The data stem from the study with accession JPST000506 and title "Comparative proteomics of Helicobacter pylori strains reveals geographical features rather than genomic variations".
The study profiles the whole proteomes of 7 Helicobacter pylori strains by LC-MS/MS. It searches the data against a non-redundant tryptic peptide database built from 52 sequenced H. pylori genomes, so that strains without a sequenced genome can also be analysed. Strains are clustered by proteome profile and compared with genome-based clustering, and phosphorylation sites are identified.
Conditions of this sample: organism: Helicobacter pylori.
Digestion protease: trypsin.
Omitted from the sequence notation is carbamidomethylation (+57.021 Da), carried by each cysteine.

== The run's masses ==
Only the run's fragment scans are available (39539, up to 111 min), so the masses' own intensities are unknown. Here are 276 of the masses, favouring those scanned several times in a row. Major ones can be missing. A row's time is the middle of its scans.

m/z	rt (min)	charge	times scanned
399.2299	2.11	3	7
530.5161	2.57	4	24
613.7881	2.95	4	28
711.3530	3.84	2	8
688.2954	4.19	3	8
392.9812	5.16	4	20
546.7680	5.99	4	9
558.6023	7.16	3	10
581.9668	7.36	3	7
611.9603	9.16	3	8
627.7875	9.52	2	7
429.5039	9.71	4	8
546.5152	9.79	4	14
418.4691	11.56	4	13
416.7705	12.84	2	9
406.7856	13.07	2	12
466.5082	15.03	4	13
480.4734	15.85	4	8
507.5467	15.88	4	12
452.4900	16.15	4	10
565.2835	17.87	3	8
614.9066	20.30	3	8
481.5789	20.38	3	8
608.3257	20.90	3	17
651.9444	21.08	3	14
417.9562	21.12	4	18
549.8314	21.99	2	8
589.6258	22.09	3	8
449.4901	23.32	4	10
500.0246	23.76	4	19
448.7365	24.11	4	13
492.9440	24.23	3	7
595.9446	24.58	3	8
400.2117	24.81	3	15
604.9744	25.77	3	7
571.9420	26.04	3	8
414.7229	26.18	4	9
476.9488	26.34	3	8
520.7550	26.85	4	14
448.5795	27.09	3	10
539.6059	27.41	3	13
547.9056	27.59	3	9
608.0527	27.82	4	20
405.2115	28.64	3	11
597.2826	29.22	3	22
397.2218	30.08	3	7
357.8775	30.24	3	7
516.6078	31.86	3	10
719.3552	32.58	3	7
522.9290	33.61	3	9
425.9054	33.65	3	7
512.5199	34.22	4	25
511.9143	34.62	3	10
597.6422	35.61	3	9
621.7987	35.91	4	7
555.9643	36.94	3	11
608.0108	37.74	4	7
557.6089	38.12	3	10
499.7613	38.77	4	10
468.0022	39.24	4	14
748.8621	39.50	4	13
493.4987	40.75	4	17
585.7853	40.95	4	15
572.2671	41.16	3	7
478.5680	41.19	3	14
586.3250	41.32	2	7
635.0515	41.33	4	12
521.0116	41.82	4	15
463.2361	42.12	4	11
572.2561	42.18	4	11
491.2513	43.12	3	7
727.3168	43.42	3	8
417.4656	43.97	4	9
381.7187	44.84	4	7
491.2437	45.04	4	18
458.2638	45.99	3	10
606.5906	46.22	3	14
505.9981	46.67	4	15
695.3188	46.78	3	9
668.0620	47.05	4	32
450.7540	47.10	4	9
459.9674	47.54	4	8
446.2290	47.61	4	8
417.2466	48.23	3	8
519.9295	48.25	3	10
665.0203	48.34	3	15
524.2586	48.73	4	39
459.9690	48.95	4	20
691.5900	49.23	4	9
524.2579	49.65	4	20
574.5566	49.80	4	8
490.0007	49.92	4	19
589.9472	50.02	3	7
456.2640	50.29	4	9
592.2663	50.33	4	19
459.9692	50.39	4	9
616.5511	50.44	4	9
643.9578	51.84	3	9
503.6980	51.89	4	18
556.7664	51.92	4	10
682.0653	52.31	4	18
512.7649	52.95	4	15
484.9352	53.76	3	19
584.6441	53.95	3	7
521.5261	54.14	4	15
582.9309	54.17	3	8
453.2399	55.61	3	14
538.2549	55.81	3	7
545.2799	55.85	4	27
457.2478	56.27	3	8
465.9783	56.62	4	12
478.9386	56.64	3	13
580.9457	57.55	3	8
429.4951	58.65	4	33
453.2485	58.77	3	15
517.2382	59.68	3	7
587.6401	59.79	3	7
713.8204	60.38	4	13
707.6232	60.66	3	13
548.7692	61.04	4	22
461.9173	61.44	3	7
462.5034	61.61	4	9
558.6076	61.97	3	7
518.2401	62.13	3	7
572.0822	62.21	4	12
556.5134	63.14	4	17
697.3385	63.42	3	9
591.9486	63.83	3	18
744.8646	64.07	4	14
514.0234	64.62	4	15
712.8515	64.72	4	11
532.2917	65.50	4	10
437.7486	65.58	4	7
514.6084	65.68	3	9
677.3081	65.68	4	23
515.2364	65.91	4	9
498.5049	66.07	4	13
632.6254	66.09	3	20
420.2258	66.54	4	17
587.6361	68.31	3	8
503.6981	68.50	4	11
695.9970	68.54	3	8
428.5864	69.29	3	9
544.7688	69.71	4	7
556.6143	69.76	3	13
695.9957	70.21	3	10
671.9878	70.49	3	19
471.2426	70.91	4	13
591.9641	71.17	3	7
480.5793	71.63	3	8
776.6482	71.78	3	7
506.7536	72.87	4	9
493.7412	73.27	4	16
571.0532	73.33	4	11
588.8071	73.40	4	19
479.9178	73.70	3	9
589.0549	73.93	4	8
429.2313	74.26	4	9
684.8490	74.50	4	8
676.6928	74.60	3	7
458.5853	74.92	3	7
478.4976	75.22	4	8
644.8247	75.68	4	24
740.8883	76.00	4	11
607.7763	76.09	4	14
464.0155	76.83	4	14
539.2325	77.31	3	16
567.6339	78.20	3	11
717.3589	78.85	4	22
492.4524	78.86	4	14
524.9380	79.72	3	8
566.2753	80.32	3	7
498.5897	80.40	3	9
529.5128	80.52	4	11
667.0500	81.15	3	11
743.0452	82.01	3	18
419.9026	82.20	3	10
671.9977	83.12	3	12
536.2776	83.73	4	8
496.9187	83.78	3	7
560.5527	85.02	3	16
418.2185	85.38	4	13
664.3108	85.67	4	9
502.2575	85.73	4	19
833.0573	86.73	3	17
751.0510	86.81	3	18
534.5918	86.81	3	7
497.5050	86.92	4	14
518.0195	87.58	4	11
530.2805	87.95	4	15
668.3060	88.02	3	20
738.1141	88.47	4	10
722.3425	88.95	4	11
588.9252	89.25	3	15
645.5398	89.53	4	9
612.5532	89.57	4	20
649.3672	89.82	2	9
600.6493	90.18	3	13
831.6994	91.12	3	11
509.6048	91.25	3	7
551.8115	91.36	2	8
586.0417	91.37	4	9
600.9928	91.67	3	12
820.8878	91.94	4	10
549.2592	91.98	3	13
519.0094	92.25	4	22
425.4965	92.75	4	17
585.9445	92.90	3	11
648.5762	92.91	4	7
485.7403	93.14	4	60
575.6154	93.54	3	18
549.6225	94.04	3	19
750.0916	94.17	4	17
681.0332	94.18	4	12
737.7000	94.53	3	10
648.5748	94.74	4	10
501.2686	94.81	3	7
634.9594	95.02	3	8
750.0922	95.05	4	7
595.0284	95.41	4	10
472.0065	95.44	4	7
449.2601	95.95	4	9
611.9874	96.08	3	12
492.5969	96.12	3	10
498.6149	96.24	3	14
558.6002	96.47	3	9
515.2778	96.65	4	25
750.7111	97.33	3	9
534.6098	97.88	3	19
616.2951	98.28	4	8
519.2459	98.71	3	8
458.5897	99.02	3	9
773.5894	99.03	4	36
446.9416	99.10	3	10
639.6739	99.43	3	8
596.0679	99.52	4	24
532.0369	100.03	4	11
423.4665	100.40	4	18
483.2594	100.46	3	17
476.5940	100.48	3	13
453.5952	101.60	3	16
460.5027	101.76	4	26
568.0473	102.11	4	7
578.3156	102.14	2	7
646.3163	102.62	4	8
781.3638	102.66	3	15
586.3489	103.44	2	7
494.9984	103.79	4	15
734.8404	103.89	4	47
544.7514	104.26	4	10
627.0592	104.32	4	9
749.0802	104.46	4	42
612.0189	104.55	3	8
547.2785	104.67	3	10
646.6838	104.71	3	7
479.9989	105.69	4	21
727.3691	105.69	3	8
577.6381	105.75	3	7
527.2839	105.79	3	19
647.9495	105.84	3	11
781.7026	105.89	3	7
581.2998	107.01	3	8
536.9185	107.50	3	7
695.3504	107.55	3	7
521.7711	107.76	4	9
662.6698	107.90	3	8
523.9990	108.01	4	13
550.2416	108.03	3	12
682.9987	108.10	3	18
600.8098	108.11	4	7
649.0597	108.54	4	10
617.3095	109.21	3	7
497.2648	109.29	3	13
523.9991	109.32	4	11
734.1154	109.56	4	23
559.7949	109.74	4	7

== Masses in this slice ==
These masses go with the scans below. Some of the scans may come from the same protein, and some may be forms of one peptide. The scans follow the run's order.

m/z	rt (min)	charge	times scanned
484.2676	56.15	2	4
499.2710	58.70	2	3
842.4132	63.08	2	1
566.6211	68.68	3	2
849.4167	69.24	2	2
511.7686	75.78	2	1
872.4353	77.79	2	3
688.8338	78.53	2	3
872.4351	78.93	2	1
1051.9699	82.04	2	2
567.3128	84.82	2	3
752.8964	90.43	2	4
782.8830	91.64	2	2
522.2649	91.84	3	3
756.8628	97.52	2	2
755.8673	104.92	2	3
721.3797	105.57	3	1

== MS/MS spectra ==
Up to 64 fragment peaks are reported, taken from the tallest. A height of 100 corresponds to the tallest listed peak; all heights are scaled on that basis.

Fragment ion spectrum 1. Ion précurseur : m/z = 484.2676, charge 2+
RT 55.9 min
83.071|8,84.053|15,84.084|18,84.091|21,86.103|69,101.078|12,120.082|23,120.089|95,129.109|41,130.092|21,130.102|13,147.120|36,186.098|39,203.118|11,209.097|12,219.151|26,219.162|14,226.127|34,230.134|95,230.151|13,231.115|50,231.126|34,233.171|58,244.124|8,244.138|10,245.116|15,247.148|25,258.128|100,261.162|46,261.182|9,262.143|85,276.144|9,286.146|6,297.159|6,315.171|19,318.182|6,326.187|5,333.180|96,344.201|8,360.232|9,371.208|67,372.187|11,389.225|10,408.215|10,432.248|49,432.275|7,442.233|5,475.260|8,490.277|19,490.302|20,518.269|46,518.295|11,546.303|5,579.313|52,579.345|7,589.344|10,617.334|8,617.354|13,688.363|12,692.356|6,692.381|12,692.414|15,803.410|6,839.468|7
Peak identities:
- y2 +DK, 262.143
- y3 +A, 333.180
- y4 +V, 432.248
- y5 +F, 579.313
- y6 +L, 692.414
- y7 +F, 839.468
- b2 +QF, 276.144
- b3 +L, 389.225
- y1-NH3, 130.092
- y2-H2O, 244.124
- y2-NH3, 245.116
- y3-H2O, 315.171
- b2-H2O, 258.128
- b3-H2O, 371.208
- b3-NH3, 372.187
- b4-H2O, 518.269
- b5-H2O, 617.354
- b6-H2O, 688.363
- b7-H2O, 803.410
- parent-H2O²⁺, 475.260
- int(VAD), 286.146
- int(FVA), 318.182
- int(LFV), 360.232
- immonium K-NH3, 84.084
- immonium F, 120.082
Shortlist:
  QFLFVADK (prob. 99%)
Source protein: Cell shape-determining L,D-carboxypeptidase Csd6 (csd6, A0AAW9KN92)

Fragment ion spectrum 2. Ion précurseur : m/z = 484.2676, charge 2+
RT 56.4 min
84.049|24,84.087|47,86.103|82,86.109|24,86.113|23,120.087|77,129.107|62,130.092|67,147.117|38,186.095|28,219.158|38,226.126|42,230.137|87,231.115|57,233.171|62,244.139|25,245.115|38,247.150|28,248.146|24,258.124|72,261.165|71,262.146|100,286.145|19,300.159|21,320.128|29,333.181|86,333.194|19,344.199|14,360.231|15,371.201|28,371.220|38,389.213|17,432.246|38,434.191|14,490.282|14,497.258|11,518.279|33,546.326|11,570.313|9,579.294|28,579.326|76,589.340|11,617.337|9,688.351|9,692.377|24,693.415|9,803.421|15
Same precursor as scan 1. Shared peaks include scan 1's y2, y3, y4 and y5.
Peak identities:
- y1 +K, 147.117
- y2 +D, 262.146
- y3 +A, 333.181
- y4 +V, 432.246
- y5 +F, 579.326
- y6 +L, 692.377
- b3 +QFL, 389.213
- y1-NH3, 130.092
- y2-H2O, 244.139
- y2-NH3, 245.115
- b2-H2O, 258.124
- b3-H2O, 371.201
- b4-H2O, 518.279
- b5-H2O, 617.337
- b7-H2O, 803.421
- a2, 248.146
- int(VAD), 286.145
- int(LFV), 360.231
Shortlist:
  QFLFVADK (prob. 99%)
Source protein: Cell shape-determining L,D-carboxypeptidase Csd6 (csd6, A0AAW9KN92)

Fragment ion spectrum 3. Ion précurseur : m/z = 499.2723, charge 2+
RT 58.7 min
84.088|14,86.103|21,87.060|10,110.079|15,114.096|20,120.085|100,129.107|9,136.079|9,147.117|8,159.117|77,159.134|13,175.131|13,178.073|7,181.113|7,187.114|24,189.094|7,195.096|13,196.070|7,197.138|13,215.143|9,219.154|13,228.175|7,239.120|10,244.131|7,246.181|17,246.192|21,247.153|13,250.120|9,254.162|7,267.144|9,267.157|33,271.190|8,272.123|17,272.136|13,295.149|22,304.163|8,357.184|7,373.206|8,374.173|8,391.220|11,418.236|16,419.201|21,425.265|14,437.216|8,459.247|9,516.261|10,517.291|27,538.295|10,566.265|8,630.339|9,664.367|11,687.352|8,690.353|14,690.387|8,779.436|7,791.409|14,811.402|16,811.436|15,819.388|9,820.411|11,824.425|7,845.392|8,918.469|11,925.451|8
Peak identities:
- y1 +K, 147.117
- y2 +V, 246.181
- y4 +GD, 418.236
- y5 +V, 517.291
- y6 +F, 664.367
- y7 +F, 811.436
- b2 +SV, 187.114
- y2-H2O, 228.175
- a2, 159.117
- int(VGD), 272.123
- int(FVG), 304.163
Shortlist:
  SVFFVGDVK (prob. 95%)
Source protein: DNA 3'-5' helicase (F7218_02680, A0A7K1NZC2)

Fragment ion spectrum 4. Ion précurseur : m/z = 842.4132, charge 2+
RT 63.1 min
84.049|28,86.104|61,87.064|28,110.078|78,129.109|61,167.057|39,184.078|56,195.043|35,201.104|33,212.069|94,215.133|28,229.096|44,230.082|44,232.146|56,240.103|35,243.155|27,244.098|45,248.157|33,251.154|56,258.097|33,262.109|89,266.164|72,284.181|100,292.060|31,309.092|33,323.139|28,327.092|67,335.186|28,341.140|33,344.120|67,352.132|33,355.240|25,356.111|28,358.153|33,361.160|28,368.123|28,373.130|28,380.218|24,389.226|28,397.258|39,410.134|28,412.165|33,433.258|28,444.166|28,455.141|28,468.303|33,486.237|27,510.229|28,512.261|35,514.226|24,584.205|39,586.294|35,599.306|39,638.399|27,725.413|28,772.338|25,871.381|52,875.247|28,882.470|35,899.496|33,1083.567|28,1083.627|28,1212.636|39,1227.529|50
Peak identities:
- y2 +HK, 284.181
- y3 +L, 397.258
- y4 +A, 468.303
- y6 +GI, 638.399
- y8 +NF, 899.496
- y10 +AI, 1083.627
- y11 +E, 1212.636
- b2 +NN, 229.096
- b3 +D, 344.120
- y2-H2O, 266.164
- y3-NH3, 380.218
- y8-NH3, 882.470
- b2-NH3, 212.069
- b3-NH3, 327.092
- b4-NH3, 455.141
- b5-NH3, 584.205
- a2, 201.104
- int(GIAL), 355.240
- int(DQE), 373.130
- int(DQEA), 444.166
Shortlist:
  NNDQEAINFGIALHK (prob. 99%)
Source protein: DNA 3'-5' helicase (F7218_02680, A0A7K1NZC2)

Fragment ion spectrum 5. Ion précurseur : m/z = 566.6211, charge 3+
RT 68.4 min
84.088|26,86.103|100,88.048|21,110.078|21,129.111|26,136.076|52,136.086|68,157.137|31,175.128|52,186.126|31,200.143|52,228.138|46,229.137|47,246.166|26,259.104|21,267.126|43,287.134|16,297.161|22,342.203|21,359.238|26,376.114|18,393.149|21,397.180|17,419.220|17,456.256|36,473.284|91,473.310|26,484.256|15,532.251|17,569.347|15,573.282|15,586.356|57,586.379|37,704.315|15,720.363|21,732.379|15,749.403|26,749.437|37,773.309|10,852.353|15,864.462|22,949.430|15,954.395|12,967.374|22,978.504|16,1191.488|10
Peak identities:
- y3 +IAR, 359.238
- y4 +N, 473.284
- y5 +L, 586.356
- y6 +Y, 749.437
- y7 +D, 864.462
- y8 +N, 978.504
- b2 +GK, 186.126
- b6, 720.363
- b8 +ND, 949.430
- y2-NH3, 229.137
- y3-NH3, 342.203
- y4-NH3, 456.256
- y5-NH3, 569.347
- b3-H2O, 297.161
- immonium R, 129.111
- immonium Y, 136.076
Shortlist:
  GKEEIYNDYLNIAR (prob. 99%)
Source protein: ATP/GTP-binding protein (HG562_02075, A0AAE7P8A5)

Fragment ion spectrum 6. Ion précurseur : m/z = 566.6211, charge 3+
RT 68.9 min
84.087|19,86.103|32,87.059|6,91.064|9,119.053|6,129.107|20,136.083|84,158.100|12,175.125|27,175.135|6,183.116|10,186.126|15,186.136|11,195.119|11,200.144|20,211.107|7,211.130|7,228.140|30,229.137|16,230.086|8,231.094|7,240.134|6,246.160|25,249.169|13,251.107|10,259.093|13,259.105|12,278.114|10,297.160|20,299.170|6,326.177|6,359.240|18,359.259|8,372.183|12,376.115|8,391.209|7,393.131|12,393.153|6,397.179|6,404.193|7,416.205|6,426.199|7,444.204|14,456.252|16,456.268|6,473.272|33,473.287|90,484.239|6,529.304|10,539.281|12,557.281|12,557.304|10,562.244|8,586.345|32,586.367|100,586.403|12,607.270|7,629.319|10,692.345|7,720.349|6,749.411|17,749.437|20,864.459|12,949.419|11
Same precursor as scan 5. Recurring here: scan 5's b2, b6, b8, y3, y4, y5, y6 and y7.
Peak identities:
- y1 +R, 175.125
- y2 +A, 246.160
- y3 +I, 359.240
- y4 +N, 473.287
- y5 +L, 586.367
- y6 +Y, 749.437
- y7 +D, 864.459
- y11²⁺, 692.345
- b2 +GK, 186.126
- b4 +EE, 444.204
- b5 +I, 557.304
- b6 +Y, 720.349
- b8 +ND, 949.419
- y2-NH3, 229.137
- y4-NH3, 456.252
- b3-H2O, 297.160
- b4-H2O, 426.199
- b5-H2O, 539.281
- a5, 529.304
- int(EE-CO), 231.094
- int(EE), 259.093
- int(YN), 278.114
- int(NIA), 299.170
- int(EEI), 372.183
Shortlist:
  GKEEIYNDYLNIAR (prob. 99%)
Source protein: ATP/GTP-binding protein (HG562_02075, A0AAE7P8A5)

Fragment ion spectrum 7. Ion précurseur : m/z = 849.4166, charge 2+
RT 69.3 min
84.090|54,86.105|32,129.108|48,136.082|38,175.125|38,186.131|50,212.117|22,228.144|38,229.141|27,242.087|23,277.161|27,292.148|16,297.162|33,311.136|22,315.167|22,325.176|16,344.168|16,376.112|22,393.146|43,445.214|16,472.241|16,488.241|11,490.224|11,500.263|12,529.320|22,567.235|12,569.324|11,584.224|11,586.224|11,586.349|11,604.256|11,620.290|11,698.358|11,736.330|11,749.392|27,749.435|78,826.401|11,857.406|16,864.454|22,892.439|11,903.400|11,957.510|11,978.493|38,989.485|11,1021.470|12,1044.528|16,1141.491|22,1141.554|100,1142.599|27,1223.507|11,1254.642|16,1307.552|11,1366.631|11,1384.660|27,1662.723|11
The same neutral mass as scan 5, in a different charge state. The peaks in common include that scan's y5, y6, y7 and y8.
Peak identities:
- y1 +R, 175.125
- y5, 586.349
- y6 +Y, 749.435
- y7 +D, 864.454
- y8 +N, 978.493
- y9 +Y, 1141.554
- y10 +I, 1254.642
- b3 +GKE, 315.167
- y2-H2O, 228.144
- y5-NH3, 569.324
- y11-NH3, 1366.631
- b3-H2O, 297.162
- int(KEEI), 500.263
Shortlist:
  GKEEIYNDYLNIAR (prob. 99%)
Source protein: ATP/GTP-binding protein (HG562_02075, A0AAE7P8A5)

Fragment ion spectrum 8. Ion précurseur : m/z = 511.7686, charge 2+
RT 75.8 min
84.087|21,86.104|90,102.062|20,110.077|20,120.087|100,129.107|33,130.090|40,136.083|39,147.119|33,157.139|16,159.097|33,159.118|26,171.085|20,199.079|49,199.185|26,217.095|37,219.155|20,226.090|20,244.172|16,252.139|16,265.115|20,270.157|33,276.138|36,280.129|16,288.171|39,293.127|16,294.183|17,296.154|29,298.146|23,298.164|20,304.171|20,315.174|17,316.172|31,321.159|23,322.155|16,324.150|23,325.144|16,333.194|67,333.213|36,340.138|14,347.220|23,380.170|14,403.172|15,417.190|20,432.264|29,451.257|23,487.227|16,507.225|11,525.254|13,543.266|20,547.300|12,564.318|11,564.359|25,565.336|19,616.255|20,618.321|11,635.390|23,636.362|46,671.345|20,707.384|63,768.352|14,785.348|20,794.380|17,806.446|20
Peak identities:
- y1 +K, 147.119
- y2 +W, 333.194
- y3 +V, 432.264
- y5 +GF, 636.362
- y6 +A, 707.384
- y7 +V, 806.446
- y1-NH3, 130.090
- y2-NH3, 316.172
- b2-H2O, 199.079
- b3-H2O, 298.146
- int(AGF), 276.138
- int(GFV), 304.171
Shortlist:
  ESVAGFVWK (prob. 99%)
Source protein: DNA 3'-5' helicase (F7218_02680, A0A7K1NZC2)

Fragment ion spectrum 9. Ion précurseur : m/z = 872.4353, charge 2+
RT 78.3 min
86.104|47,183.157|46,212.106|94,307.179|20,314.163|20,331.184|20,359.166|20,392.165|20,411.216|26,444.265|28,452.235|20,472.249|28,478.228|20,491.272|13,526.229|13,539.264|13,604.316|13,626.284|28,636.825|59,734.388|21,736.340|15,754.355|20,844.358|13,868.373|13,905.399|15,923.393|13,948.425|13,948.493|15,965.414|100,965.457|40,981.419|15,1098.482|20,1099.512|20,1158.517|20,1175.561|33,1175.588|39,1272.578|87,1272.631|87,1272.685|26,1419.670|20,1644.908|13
Peak identities:
- y3 +YNR, 452.235
- y4 +S, 539.264
- y5 +S, 626.284
- y6 +Q, 754.355
- y7 +N, 868.373
- y8 +P, 965.457
- y10 +PI, 1175.588
- y11 +P, 1272.631
- y11²⁺, 636.825
- y12 +F, 1419.670
- b4, 472.249
- y6-H2O, 736.340
- y8-NH3, 948.425
- y10-NH3, 1158.517
- b3-H2O, 307.179
- a2, 183.157
- a4, 444.265
Shortlist:
  IPNFPPIPNQSSYNR (prob. 99%)
Source protein: ATP/GTP-binding protein (HG562_02075, A0AAE7P8A5)

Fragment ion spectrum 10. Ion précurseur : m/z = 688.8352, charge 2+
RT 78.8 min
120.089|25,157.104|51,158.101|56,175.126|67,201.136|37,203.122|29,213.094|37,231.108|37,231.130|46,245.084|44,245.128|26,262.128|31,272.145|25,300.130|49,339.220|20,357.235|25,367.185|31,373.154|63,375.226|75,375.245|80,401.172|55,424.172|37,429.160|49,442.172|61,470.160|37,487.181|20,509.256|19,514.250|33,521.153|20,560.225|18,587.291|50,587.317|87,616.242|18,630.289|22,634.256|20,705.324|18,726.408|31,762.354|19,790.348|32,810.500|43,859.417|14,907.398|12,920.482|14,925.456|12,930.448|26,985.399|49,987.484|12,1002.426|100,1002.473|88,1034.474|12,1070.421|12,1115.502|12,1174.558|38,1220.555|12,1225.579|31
Peak identities:
- y3 +LSR, 375.226
- y5 +PD, 587.317
- b3 +(pyro)-QFN, 373.154
- b4 +N, 487.181
- b5 +F, 634.256
- b6 +R, 790.348
- b8 +PD, 1002.426
- b9 +L, 1115.502
- y1-H2O, 157.104
- y2-NH3, 245.128
- y8-NH3, 987.484
- b4-NH3, 470.160
- b5-H2O, 616.242
- b8-NH3, 985.399
- a2, 231.108
- a6, 762.354
Shortlist:
  (pyro)-QFNNFRPDLSR (prob. 99%)
Source protein: ATP/GTP-binding protein (HG562_02075, A0AAE7P8A5)

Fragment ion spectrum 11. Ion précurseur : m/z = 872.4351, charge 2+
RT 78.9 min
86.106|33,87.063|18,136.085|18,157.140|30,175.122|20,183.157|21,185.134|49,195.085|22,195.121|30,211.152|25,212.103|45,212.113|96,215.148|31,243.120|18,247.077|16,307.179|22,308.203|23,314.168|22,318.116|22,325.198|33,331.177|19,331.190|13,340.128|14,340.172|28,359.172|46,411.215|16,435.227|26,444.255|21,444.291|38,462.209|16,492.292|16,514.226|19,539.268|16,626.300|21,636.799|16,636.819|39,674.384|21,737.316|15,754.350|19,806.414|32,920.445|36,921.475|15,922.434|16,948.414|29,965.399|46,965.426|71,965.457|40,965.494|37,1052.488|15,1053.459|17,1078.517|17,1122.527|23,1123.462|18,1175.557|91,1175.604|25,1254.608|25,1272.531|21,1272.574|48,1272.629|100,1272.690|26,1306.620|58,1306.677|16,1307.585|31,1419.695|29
The same precursor as scan 9. Recurring here: that scan's y4, y5, y6, y8, y10, y11, y11²⁺ and y12.
Peak identities:
- y1 +R, 175.122
- y4 +SYN, 539.268
- y5 +S, 626.300
- y6 +Q, 754.350
- y8 +PN, 965.457
- y9 +I, 1078.517
- y10 +P, 1175.604
- y11 +P, 1272.629
- y11²⁺, 636.819
- y12 +F, 1419.695
- b2 +IP, 211.152
- b3 +N, 325.198
- y6-NH3, 737.316
- y8-NH3, 948.414
- y11-H2O, 1254.608
- b3-H2O, 307.179
- a2, 183.157
- int(PPI), 308.203
- int(PNQ), 340.172
- int(PNF), 359.172
- int(PNQSS), 514.226
Shortlist:
  IPNFPPIPNQSSYNR (prob. 99%)
Source protein: ATP/GTP-binding protein (HG562_02075, A0AAE7P8A5)

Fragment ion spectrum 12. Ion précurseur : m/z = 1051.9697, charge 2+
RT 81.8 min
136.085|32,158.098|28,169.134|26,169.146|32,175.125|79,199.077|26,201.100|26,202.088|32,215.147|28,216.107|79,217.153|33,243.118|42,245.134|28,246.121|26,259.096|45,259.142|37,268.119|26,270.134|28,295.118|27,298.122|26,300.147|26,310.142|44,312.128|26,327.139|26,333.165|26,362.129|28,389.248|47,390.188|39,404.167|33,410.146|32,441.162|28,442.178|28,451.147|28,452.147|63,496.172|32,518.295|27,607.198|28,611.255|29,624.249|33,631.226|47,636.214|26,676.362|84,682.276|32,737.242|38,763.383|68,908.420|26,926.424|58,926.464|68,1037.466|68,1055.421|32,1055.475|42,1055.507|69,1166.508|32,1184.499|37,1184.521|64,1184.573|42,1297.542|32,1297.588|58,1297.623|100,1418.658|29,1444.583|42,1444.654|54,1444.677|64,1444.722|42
Peak identities:
- y1 +R, 175.125
- y3 +LT, 389.248
- y4 +E, 518.295
- y6 +GT, 676.362
- y7 +S, 763.383
- y8 +Y, 926.464
- y9 +E, 1055.507
- y10 +E, 1184.521
- y11 +L, 1297.623
- y12 +F, 1444.677
- y1-NH3, 158.098
- y2-NH3, 259.142
- y8-H2O, 908.420
- y9-H2O, 1037.466
- y10-H2O, 1166.508
- b2-NH3, 199.077
- b3-H2O, 312.128
Shortlist:
  TNNSNQFLEEYSGTELTR (prob. 99%)
Source protein: a variant or close relative of DNA 3'-5' helicase (F7218_02680, A0A7K1NZC2)

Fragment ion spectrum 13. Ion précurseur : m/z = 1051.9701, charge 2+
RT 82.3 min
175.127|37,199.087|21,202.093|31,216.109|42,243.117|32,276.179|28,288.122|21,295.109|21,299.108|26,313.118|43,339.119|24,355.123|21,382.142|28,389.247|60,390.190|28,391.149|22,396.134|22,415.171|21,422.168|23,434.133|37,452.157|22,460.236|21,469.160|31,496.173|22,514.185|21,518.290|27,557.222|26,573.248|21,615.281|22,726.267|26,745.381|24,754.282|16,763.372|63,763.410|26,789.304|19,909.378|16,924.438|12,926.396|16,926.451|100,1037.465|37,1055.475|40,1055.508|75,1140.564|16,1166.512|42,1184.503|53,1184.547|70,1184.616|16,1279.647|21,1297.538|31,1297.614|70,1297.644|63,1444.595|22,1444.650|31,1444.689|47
Same precursor as scan 12. Shared peaks include scan 12's y3, y4, y8, y9, y10, y11 and y12.
Peak identities:
- y3 +LTR, 389.247
- y4 +E, 518.290
- y7 +SGT, 763.410
- y8 +Y, 926.451
- y9 +E, 1055.508
- y10 +E, 1184.547
- y11 +L, 1297.614
- y12 +F, 1444.689
- y7-H2O, 745.381
- y9-H2O, 1037.465
- y10-H2O, 1166.512
- b3-NH3, 313.118
- b5-NH3, 514.185
- b7-NH3, 789.304
- int(GTE), 288.122
Shortlist:
  TNNSNQFLEEYSGTELTR (prob. 90%)
Source protein: a variant or close relative of DNA 3'-5' helicase (F7218_02680, A0A7K1NZC2)

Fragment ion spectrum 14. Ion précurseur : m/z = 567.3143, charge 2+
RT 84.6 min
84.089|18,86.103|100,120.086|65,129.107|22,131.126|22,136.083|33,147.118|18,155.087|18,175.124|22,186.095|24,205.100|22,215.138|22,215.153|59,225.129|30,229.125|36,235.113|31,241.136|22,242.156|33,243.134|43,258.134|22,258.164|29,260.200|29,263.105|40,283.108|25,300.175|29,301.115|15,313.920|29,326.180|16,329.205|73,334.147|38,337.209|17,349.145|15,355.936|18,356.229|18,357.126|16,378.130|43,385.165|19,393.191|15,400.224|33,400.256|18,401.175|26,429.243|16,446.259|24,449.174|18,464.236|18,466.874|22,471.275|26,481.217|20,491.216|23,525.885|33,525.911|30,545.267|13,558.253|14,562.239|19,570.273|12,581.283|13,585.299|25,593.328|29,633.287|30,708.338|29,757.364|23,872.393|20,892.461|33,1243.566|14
Peak identities:
- y1 +K, 147.118
- y2 +I, 260.200
- y4 +DA, 446.259
- y5 +F, 593.328
- y6 +D, 708.338
- y8 +AL, 892.461
- b2 +IQ, 242.156
- y4-NH3, 429.243
- b2-NH3, 225.129
Shortlist:
  IQALDFDAIK (prob. 90%)
Source protein: DNA 3'-5' helicase (F7218_02680, A0A7K1NZC2)

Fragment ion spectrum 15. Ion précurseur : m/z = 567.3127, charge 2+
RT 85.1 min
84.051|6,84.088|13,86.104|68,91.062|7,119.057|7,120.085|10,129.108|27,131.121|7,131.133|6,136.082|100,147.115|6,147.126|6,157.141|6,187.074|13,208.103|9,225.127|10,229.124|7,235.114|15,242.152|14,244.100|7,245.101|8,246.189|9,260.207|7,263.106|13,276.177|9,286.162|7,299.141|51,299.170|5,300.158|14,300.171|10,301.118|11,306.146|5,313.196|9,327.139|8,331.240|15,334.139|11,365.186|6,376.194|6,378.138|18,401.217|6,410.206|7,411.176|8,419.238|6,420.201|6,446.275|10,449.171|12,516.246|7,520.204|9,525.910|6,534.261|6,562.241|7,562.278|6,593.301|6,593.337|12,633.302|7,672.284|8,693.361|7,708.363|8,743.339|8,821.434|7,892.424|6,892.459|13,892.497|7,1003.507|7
Same precursor as scan 14. Recurring here: that scan's b2, y1, y2, y5 and y8.
Peak identities:
- y1 +K, 147.115
- y2 +I, 260.207
- y3 +A, 331.240
- y4 +D, 446.275
- y5 +F, 593.337
- y6 +D, 708.363
- y7 +L, 821.434
- y8 +A, 892.459
- b2 +IQ, 242.152
- b3 +A, 313.196
- y9-NH3, 1003.507
- b2-NH3, 225.127
- immonium F, 120.085
Shortlist:
  IQALDFDAIK (prob. 99%)
Source protein: DNA 3'-5' helicase (F7218_02680, A0A7K1NZC2)

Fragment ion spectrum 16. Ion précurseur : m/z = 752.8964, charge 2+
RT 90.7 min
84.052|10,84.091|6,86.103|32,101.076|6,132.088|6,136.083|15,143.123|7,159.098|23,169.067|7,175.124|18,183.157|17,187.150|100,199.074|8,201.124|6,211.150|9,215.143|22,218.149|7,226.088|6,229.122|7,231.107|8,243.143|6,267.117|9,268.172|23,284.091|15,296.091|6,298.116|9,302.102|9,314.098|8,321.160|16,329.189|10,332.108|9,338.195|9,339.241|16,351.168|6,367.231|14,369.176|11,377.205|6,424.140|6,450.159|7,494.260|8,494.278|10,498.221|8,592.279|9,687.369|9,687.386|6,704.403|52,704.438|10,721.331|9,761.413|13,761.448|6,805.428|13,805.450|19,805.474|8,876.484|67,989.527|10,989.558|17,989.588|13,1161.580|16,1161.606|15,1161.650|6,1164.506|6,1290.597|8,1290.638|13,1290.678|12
Peak identities:
- y1 +R, 175.124
- y2 +Y, 338.195
- y4 +GV, 494.278
- y6 +PI, 704.403
- y7 +T, 805.450
- y8 +A, 876.484
- y9 +L, 989.588
- y11 +GD, 1161.606
- y12 +E, 1290.678
- b2 +TL, 215.143
- y2-NH3, 321.160
- y6-NH3, 687.386
- b5-H2O, 498.221
- a2, 187.150
- int(DL-CO), 201.124
- int(PI), 211.150
- int(DL), 229.122
- int(PIG), 268.172
- int(EGD-H2O), 284.091
- int(EGD), 302.102
Shortlist:
  TLEGDLATPIGVYR (prob. 99%)
Source protein: Cell shape-determining L,D-carboxypeptidase Csd6 (csd6, A0AAW9KN92)

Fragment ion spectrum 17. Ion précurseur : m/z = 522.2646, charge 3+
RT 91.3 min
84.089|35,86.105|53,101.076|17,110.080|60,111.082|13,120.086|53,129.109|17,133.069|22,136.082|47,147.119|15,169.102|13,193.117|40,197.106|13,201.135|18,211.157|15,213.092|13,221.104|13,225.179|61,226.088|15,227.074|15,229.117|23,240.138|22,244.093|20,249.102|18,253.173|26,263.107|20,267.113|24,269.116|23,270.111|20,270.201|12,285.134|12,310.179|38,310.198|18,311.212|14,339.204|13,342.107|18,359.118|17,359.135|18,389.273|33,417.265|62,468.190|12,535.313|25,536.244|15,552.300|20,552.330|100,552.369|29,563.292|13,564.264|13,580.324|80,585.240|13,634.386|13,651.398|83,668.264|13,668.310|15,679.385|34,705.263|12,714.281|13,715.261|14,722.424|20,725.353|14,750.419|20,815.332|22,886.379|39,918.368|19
Peak identities:
- y2 +YK, 310.179
- y5 +DQD, 668.310
- y6 +F, 815.332
- y7 +A, 886.379
- b2 +RL, 270.201
- b3 +F, 417.265
- b4 +Y, 580.324
- b5 +V, 679.385
- b6 +A, 750.419
- y4-NH3, 536.244
- b2-NH3, 253.173
- b4-NH3, 563.292
- a1, 129.109
- a3, 389.273
- a4, 552.330
- a5, 651.398
- a6, 722.424
- int(DQD), 359.118
Shortlist:
  RLFYVAFDQDYK (prob. 99%)
Source protein: Cell shape-determining L,D-carboxypeptidase Csd6 (csd6, A0AAW9KN92)

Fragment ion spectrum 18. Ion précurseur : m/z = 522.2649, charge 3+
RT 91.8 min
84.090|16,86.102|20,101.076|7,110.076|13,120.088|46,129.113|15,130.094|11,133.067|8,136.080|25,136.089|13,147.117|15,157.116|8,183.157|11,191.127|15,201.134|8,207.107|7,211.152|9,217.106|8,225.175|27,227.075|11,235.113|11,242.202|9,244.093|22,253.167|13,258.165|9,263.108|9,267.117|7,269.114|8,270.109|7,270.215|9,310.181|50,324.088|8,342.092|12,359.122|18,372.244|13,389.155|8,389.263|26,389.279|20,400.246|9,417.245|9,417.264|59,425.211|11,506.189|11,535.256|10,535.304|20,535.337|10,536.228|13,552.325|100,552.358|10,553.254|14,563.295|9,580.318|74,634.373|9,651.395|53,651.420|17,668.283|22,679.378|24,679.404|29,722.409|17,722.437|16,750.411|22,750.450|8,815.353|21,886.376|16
Same precursor as scan 17. The peaks in common include scan 17's b3, b4, b6, y2 and y7.
Peak identities:
- y1 +K, 147.117
- y2 +Y, 310.181
- y3 +D, 425.211
- y4 +Q, 553.254
- y5 +D, 668.283
- y6 +F, 815.353
- y7 +A, 886.376
- b3 +RLF, 417.264
- b4 +Y, 580.318
- b5 +V, 679.404
- b6 +A, 750.411
- y4-H2O, 535.256
- y4-NH3, 536.228
- b2-NH3, 253.167
- b3-NH3, 400.246
- b4-NH3, 563.295
- a1, 129.113
- a2, 242.202
- a3, 389.263
- a4, 552.325
- a5, 651.395
- a6, 722.437
- int(DQD), 359.122
- int(FDQD), 506.189
Shortlist:
  RLFYVAFDQDYK (prob. 99%)
Source protein: Cell shape-determining L,D-carboxypeptidase Csd6 (csd6, A0AAW9KN92)

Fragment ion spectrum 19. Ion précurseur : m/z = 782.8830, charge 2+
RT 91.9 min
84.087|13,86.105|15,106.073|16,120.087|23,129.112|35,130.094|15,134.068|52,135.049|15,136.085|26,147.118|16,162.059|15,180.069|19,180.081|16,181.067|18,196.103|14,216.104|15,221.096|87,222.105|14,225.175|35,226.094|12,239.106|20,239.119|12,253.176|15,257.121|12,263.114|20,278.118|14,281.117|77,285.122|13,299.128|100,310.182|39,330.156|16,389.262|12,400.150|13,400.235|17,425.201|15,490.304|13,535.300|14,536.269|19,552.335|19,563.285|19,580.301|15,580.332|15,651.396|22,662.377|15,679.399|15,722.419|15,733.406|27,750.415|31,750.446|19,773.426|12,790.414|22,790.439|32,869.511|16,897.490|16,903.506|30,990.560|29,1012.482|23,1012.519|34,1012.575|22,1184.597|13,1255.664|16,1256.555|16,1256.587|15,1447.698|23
The same neutral mass as scan 17, at another charge. Shared peaks include scan 17's b4, b5, b6 and y2.
Peak identities:
- y1 +K, 147.118
- y2 +Y, 310.182
- y3 +D, 425.201
- b4, 580.332
- b5 +V, 679.399
- b6 +A, 750.415
- b7 +F, 897.490
- b8 +D, 1012.519
- b2-NH3, 253.176
- b3-NH3, 400.235
- b4-NH3, 563.285
- b5-NH3, 662.377
- b6-NH3, 733.406
- a1, 129.112
- a3, 389.262
- a4, 552.335
- a5, 651.396
- a7, 869.511
Shortlist:
  RLFYVAFDQDYK (prob. 99%)
Source protein: Cell shape-determining L,D-carboxypeptidase Csd6 (csd6, A0AAW9KN92)

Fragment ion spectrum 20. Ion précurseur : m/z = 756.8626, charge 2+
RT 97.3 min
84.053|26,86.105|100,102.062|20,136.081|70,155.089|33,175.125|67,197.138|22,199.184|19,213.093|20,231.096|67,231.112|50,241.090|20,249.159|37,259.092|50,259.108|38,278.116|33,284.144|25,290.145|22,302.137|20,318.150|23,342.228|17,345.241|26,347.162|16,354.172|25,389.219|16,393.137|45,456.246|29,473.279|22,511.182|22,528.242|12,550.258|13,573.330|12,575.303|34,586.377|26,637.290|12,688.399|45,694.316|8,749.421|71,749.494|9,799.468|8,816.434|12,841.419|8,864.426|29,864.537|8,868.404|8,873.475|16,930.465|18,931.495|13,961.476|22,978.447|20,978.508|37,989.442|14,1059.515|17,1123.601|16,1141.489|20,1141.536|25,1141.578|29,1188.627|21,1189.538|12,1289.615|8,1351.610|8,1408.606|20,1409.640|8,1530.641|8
Relative to scan 7, this peptide measures about 185.11 Da lighter. The peaks in common include scan 7's y1, y6, y8 and y9.
Peak identities:
- y1 +R, 175.125
- y4 +NIA, 473.279
- y5 +L, 586.377
- y6 +Y, 749.421
- y7 +D, 864.426
- y8 +N, 978.508
- y9 +Y, 1141.578
- b2 +EE, 259.092
- y4-NH3, 456.246
- y8-NH3, 961.476
- b2-H2O, 241.090
- b3-H2O, 354.172
- a2, 231.096
- int(YND), 393.137
Shortlist:
  EEIYNDYLNIAR (prob. 99%)
Source protein: ATP/GTP-binding protein (HG562_02075, A0AAE7P8A5)

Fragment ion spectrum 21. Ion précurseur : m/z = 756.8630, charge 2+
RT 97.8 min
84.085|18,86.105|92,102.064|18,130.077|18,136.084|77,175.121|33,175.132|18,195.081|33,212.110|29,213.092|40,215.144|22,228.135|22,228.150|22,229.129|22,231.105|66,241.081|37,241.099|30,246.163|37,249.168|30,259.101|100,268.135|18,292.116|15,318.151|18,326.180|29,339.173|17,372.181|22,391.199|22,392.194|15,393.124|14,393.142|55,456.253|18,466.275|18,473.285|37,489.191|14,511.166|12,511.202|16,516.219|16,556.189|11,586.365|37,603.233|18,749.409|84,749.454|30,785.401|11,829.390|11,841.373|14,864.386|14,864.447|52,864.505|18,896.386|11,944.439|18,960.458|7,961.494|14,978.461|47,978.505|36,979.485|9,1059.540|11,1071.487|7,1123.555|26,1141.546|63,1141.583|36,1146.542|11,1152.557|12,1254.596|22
The same precursor as scan 20. Recurring here: that scan's y1, y4, y5, y6 and y8.
Peak identities:
- y1 +R, 175.121
- y2 +A, 246.163
- y4 +NI, 473.285
- y5 +L, 586.365
- y6 +Y, 749.409
- y7 +D, 864.447
- y8 +N, 978.505
- y9 +Y, 1141.546
- b2 +EE, 259.101
- b3 +I, 372.181
- y2-H2O, 228.150
- y2-NH3, 229.129
- y4-NH3, 456.253
- y8-H2O, 960.458
- y8-NH3, 961.494
- y9-H2O, 1123.555
- b2-H2O, 241.081
- a2, 231.105
- int(IYN), 391.199
- int(YND), 393.142
Shortlist:
  EEIYNDYLNIAR (prob. 99%)
Source protein: ATP/GTP-binding protein (HG562_02075, A0AAE7P8A5)

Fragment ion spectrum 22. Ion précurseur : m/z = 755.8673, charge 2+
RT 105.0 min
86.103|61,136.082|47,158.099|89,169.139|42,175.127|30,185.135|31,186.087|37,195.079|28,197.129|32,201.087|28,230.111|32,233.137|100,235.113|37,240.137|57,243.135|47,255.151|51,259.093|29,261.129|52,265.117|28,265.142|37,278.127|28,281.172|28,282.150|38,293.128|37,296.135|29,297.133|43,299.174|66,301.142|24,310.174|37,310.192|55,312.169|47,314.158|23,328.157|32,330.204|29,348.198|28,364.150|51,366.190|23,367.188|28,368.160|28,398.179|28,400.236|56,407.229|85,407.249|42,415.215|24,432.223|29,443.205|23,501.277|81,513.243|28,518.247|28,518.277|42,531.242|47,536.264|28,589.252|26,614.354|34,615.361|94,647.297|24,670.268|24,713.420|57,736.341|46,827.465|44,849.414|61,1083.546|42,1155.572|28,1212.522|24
Peak identities:
- y2 +YK, 310.174
- y3 +P, 407.229
- y4 +E, 536.264
- y6 +AE, 736.341
- y7 +L, 849.414
- y9 +YA, 1083.546
- b2 +NA, 186.087
- b3 +L, 299.174
- y4-H2O, 518.247
- y5-H2O, 647.297
- b3-H2O, 281.172
- b3-NH3, 282.150
- a2, 158.099
- int(EYA), 364.150
- int(LAEE), 443.205
Shortlist:
  NALEYALAEEPYK (prob. 99%)
Source protein: DNA 3'-5' helicase (F7218_02680, A0A7K1NZC2)

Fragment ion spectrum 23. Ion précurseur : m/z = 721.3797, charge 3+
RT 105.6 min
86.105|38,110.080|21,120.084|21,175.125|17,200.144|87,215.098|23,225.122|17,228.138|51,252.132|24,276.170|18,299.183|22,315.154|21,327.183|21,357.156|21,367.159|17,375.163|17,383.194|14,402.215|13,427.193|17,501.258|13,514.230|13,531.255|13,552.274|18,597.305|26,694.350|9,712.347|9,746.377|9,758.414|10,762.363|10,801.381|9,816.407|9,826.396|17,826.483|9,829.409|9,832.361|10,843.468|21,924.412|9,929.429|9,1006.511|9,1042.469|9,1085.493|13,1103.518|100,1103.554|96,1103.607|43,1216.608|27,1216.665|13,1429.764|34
Peak identities:
- y1 +R, 175.125
- y6, 746.377
- y7 +P, 843.468
- y8 +Y, 1006.511
- y9 +P, 1103.554
- y9²⁺, 552.274
- y10 +I, 1216.665
- y12 +NV, 1429.764
- b2 +NI, 228.138
- b3 +A, 299.183
- y7-NH3, 826.396
- b8-H2O, 829.409
- a2, 200.144
- int(PNSQ), 427.193
- immonium F, 120.084
Shortlist:
  NIAFSSINVIPYPNSQNKR (prob. 99%)
Source protein: Cell shape-determining L,D-carboxypeptidase Csd6 (csd6, A0AAW9KN92)

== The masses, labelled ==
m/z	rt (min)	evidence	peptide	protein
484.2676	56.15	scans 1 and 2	QFLFVADK	csd6
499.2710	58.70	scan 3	SVFFVGDVK	DNA 3'-5' helicase (A0A7K1NZC2)
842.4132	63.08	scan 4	NNDQEAINFGIALHK	DNA 3'-5' helicase (A0A7K1NZC2)
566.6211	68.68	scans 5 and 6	GKEEIYNDYLNIAR	ATP/GTP-binding protein (A0AAE7P8A5)
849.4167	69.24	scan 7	GKEEIYNDYLNIAR	ATP/GTP-binding protein (A0AAE7P8A5)
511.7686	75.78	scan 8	ESVAGFVWK	DNA 3'-5' helicase (A0A7K1NZC2)
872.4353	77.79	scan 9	IPNFPPIPNQSSYNR	ATP/GTP-binding protein (A0AAE7P8A5)
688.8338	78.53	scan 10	(pyro)-QFNNFRPDLSR	ATP/GTP-binding protein (A0AAE7P8A5)
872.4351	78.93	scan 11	IPNFPPIPNQSSYNR	ATP/GTP-binding protein (A0AAE7P8A5)
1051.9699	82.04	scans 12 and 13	TNNSNQFLEEYSGTELTR	a variant or close relative of DNA 3'-5' helicase (A0A7K1NZC2)
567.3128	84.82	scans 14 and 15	IQALDFDAIK	DNA 3'-5' helicase (A0A7K1NZC2)
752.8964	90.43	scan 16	TLEGDLATPIGVYR	csd6
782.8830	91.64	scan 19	RLFYVAFDQDYK	csd6
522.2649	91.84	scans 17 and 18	RLFYVAFDQDYK	csd6
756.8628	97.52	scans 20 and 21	EEIYNDYLNIAR	ATP/GTP-binding protein (A0AAE7P8A5)
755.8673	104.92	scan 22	NALEYALAEEPYK	DNA 3'-5' helicase (A0A7K1NZC2)
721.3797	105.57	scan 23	NIAFSSINVIPYPNSQNKR	csd6

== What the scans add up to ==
- Scans 1, 2, 16, 17, 18, 19 and 23: 4 peptides of Cell shape-determining L,D-carboxypeptidase Csd6 (csd6, A0AAW9KN92). These scans cover residues 68-75, 108-121 and 269-298 of its 330 residues.
- Scans 3, 4, 8, 12, 13, 14, 15 and 22: 6 peptides of DNA 3'-5' helicase (F7218_02680, A0A7K1NZC2) or of its close relatives.
- Scans 5, 6, 7, 9, 10, 11, 20 and 21: 4 peptides of ATP/GTP-binding protein (HG562_02075, A0AAE7P8A5). These scans cover residues 137-176 of its 394 residues.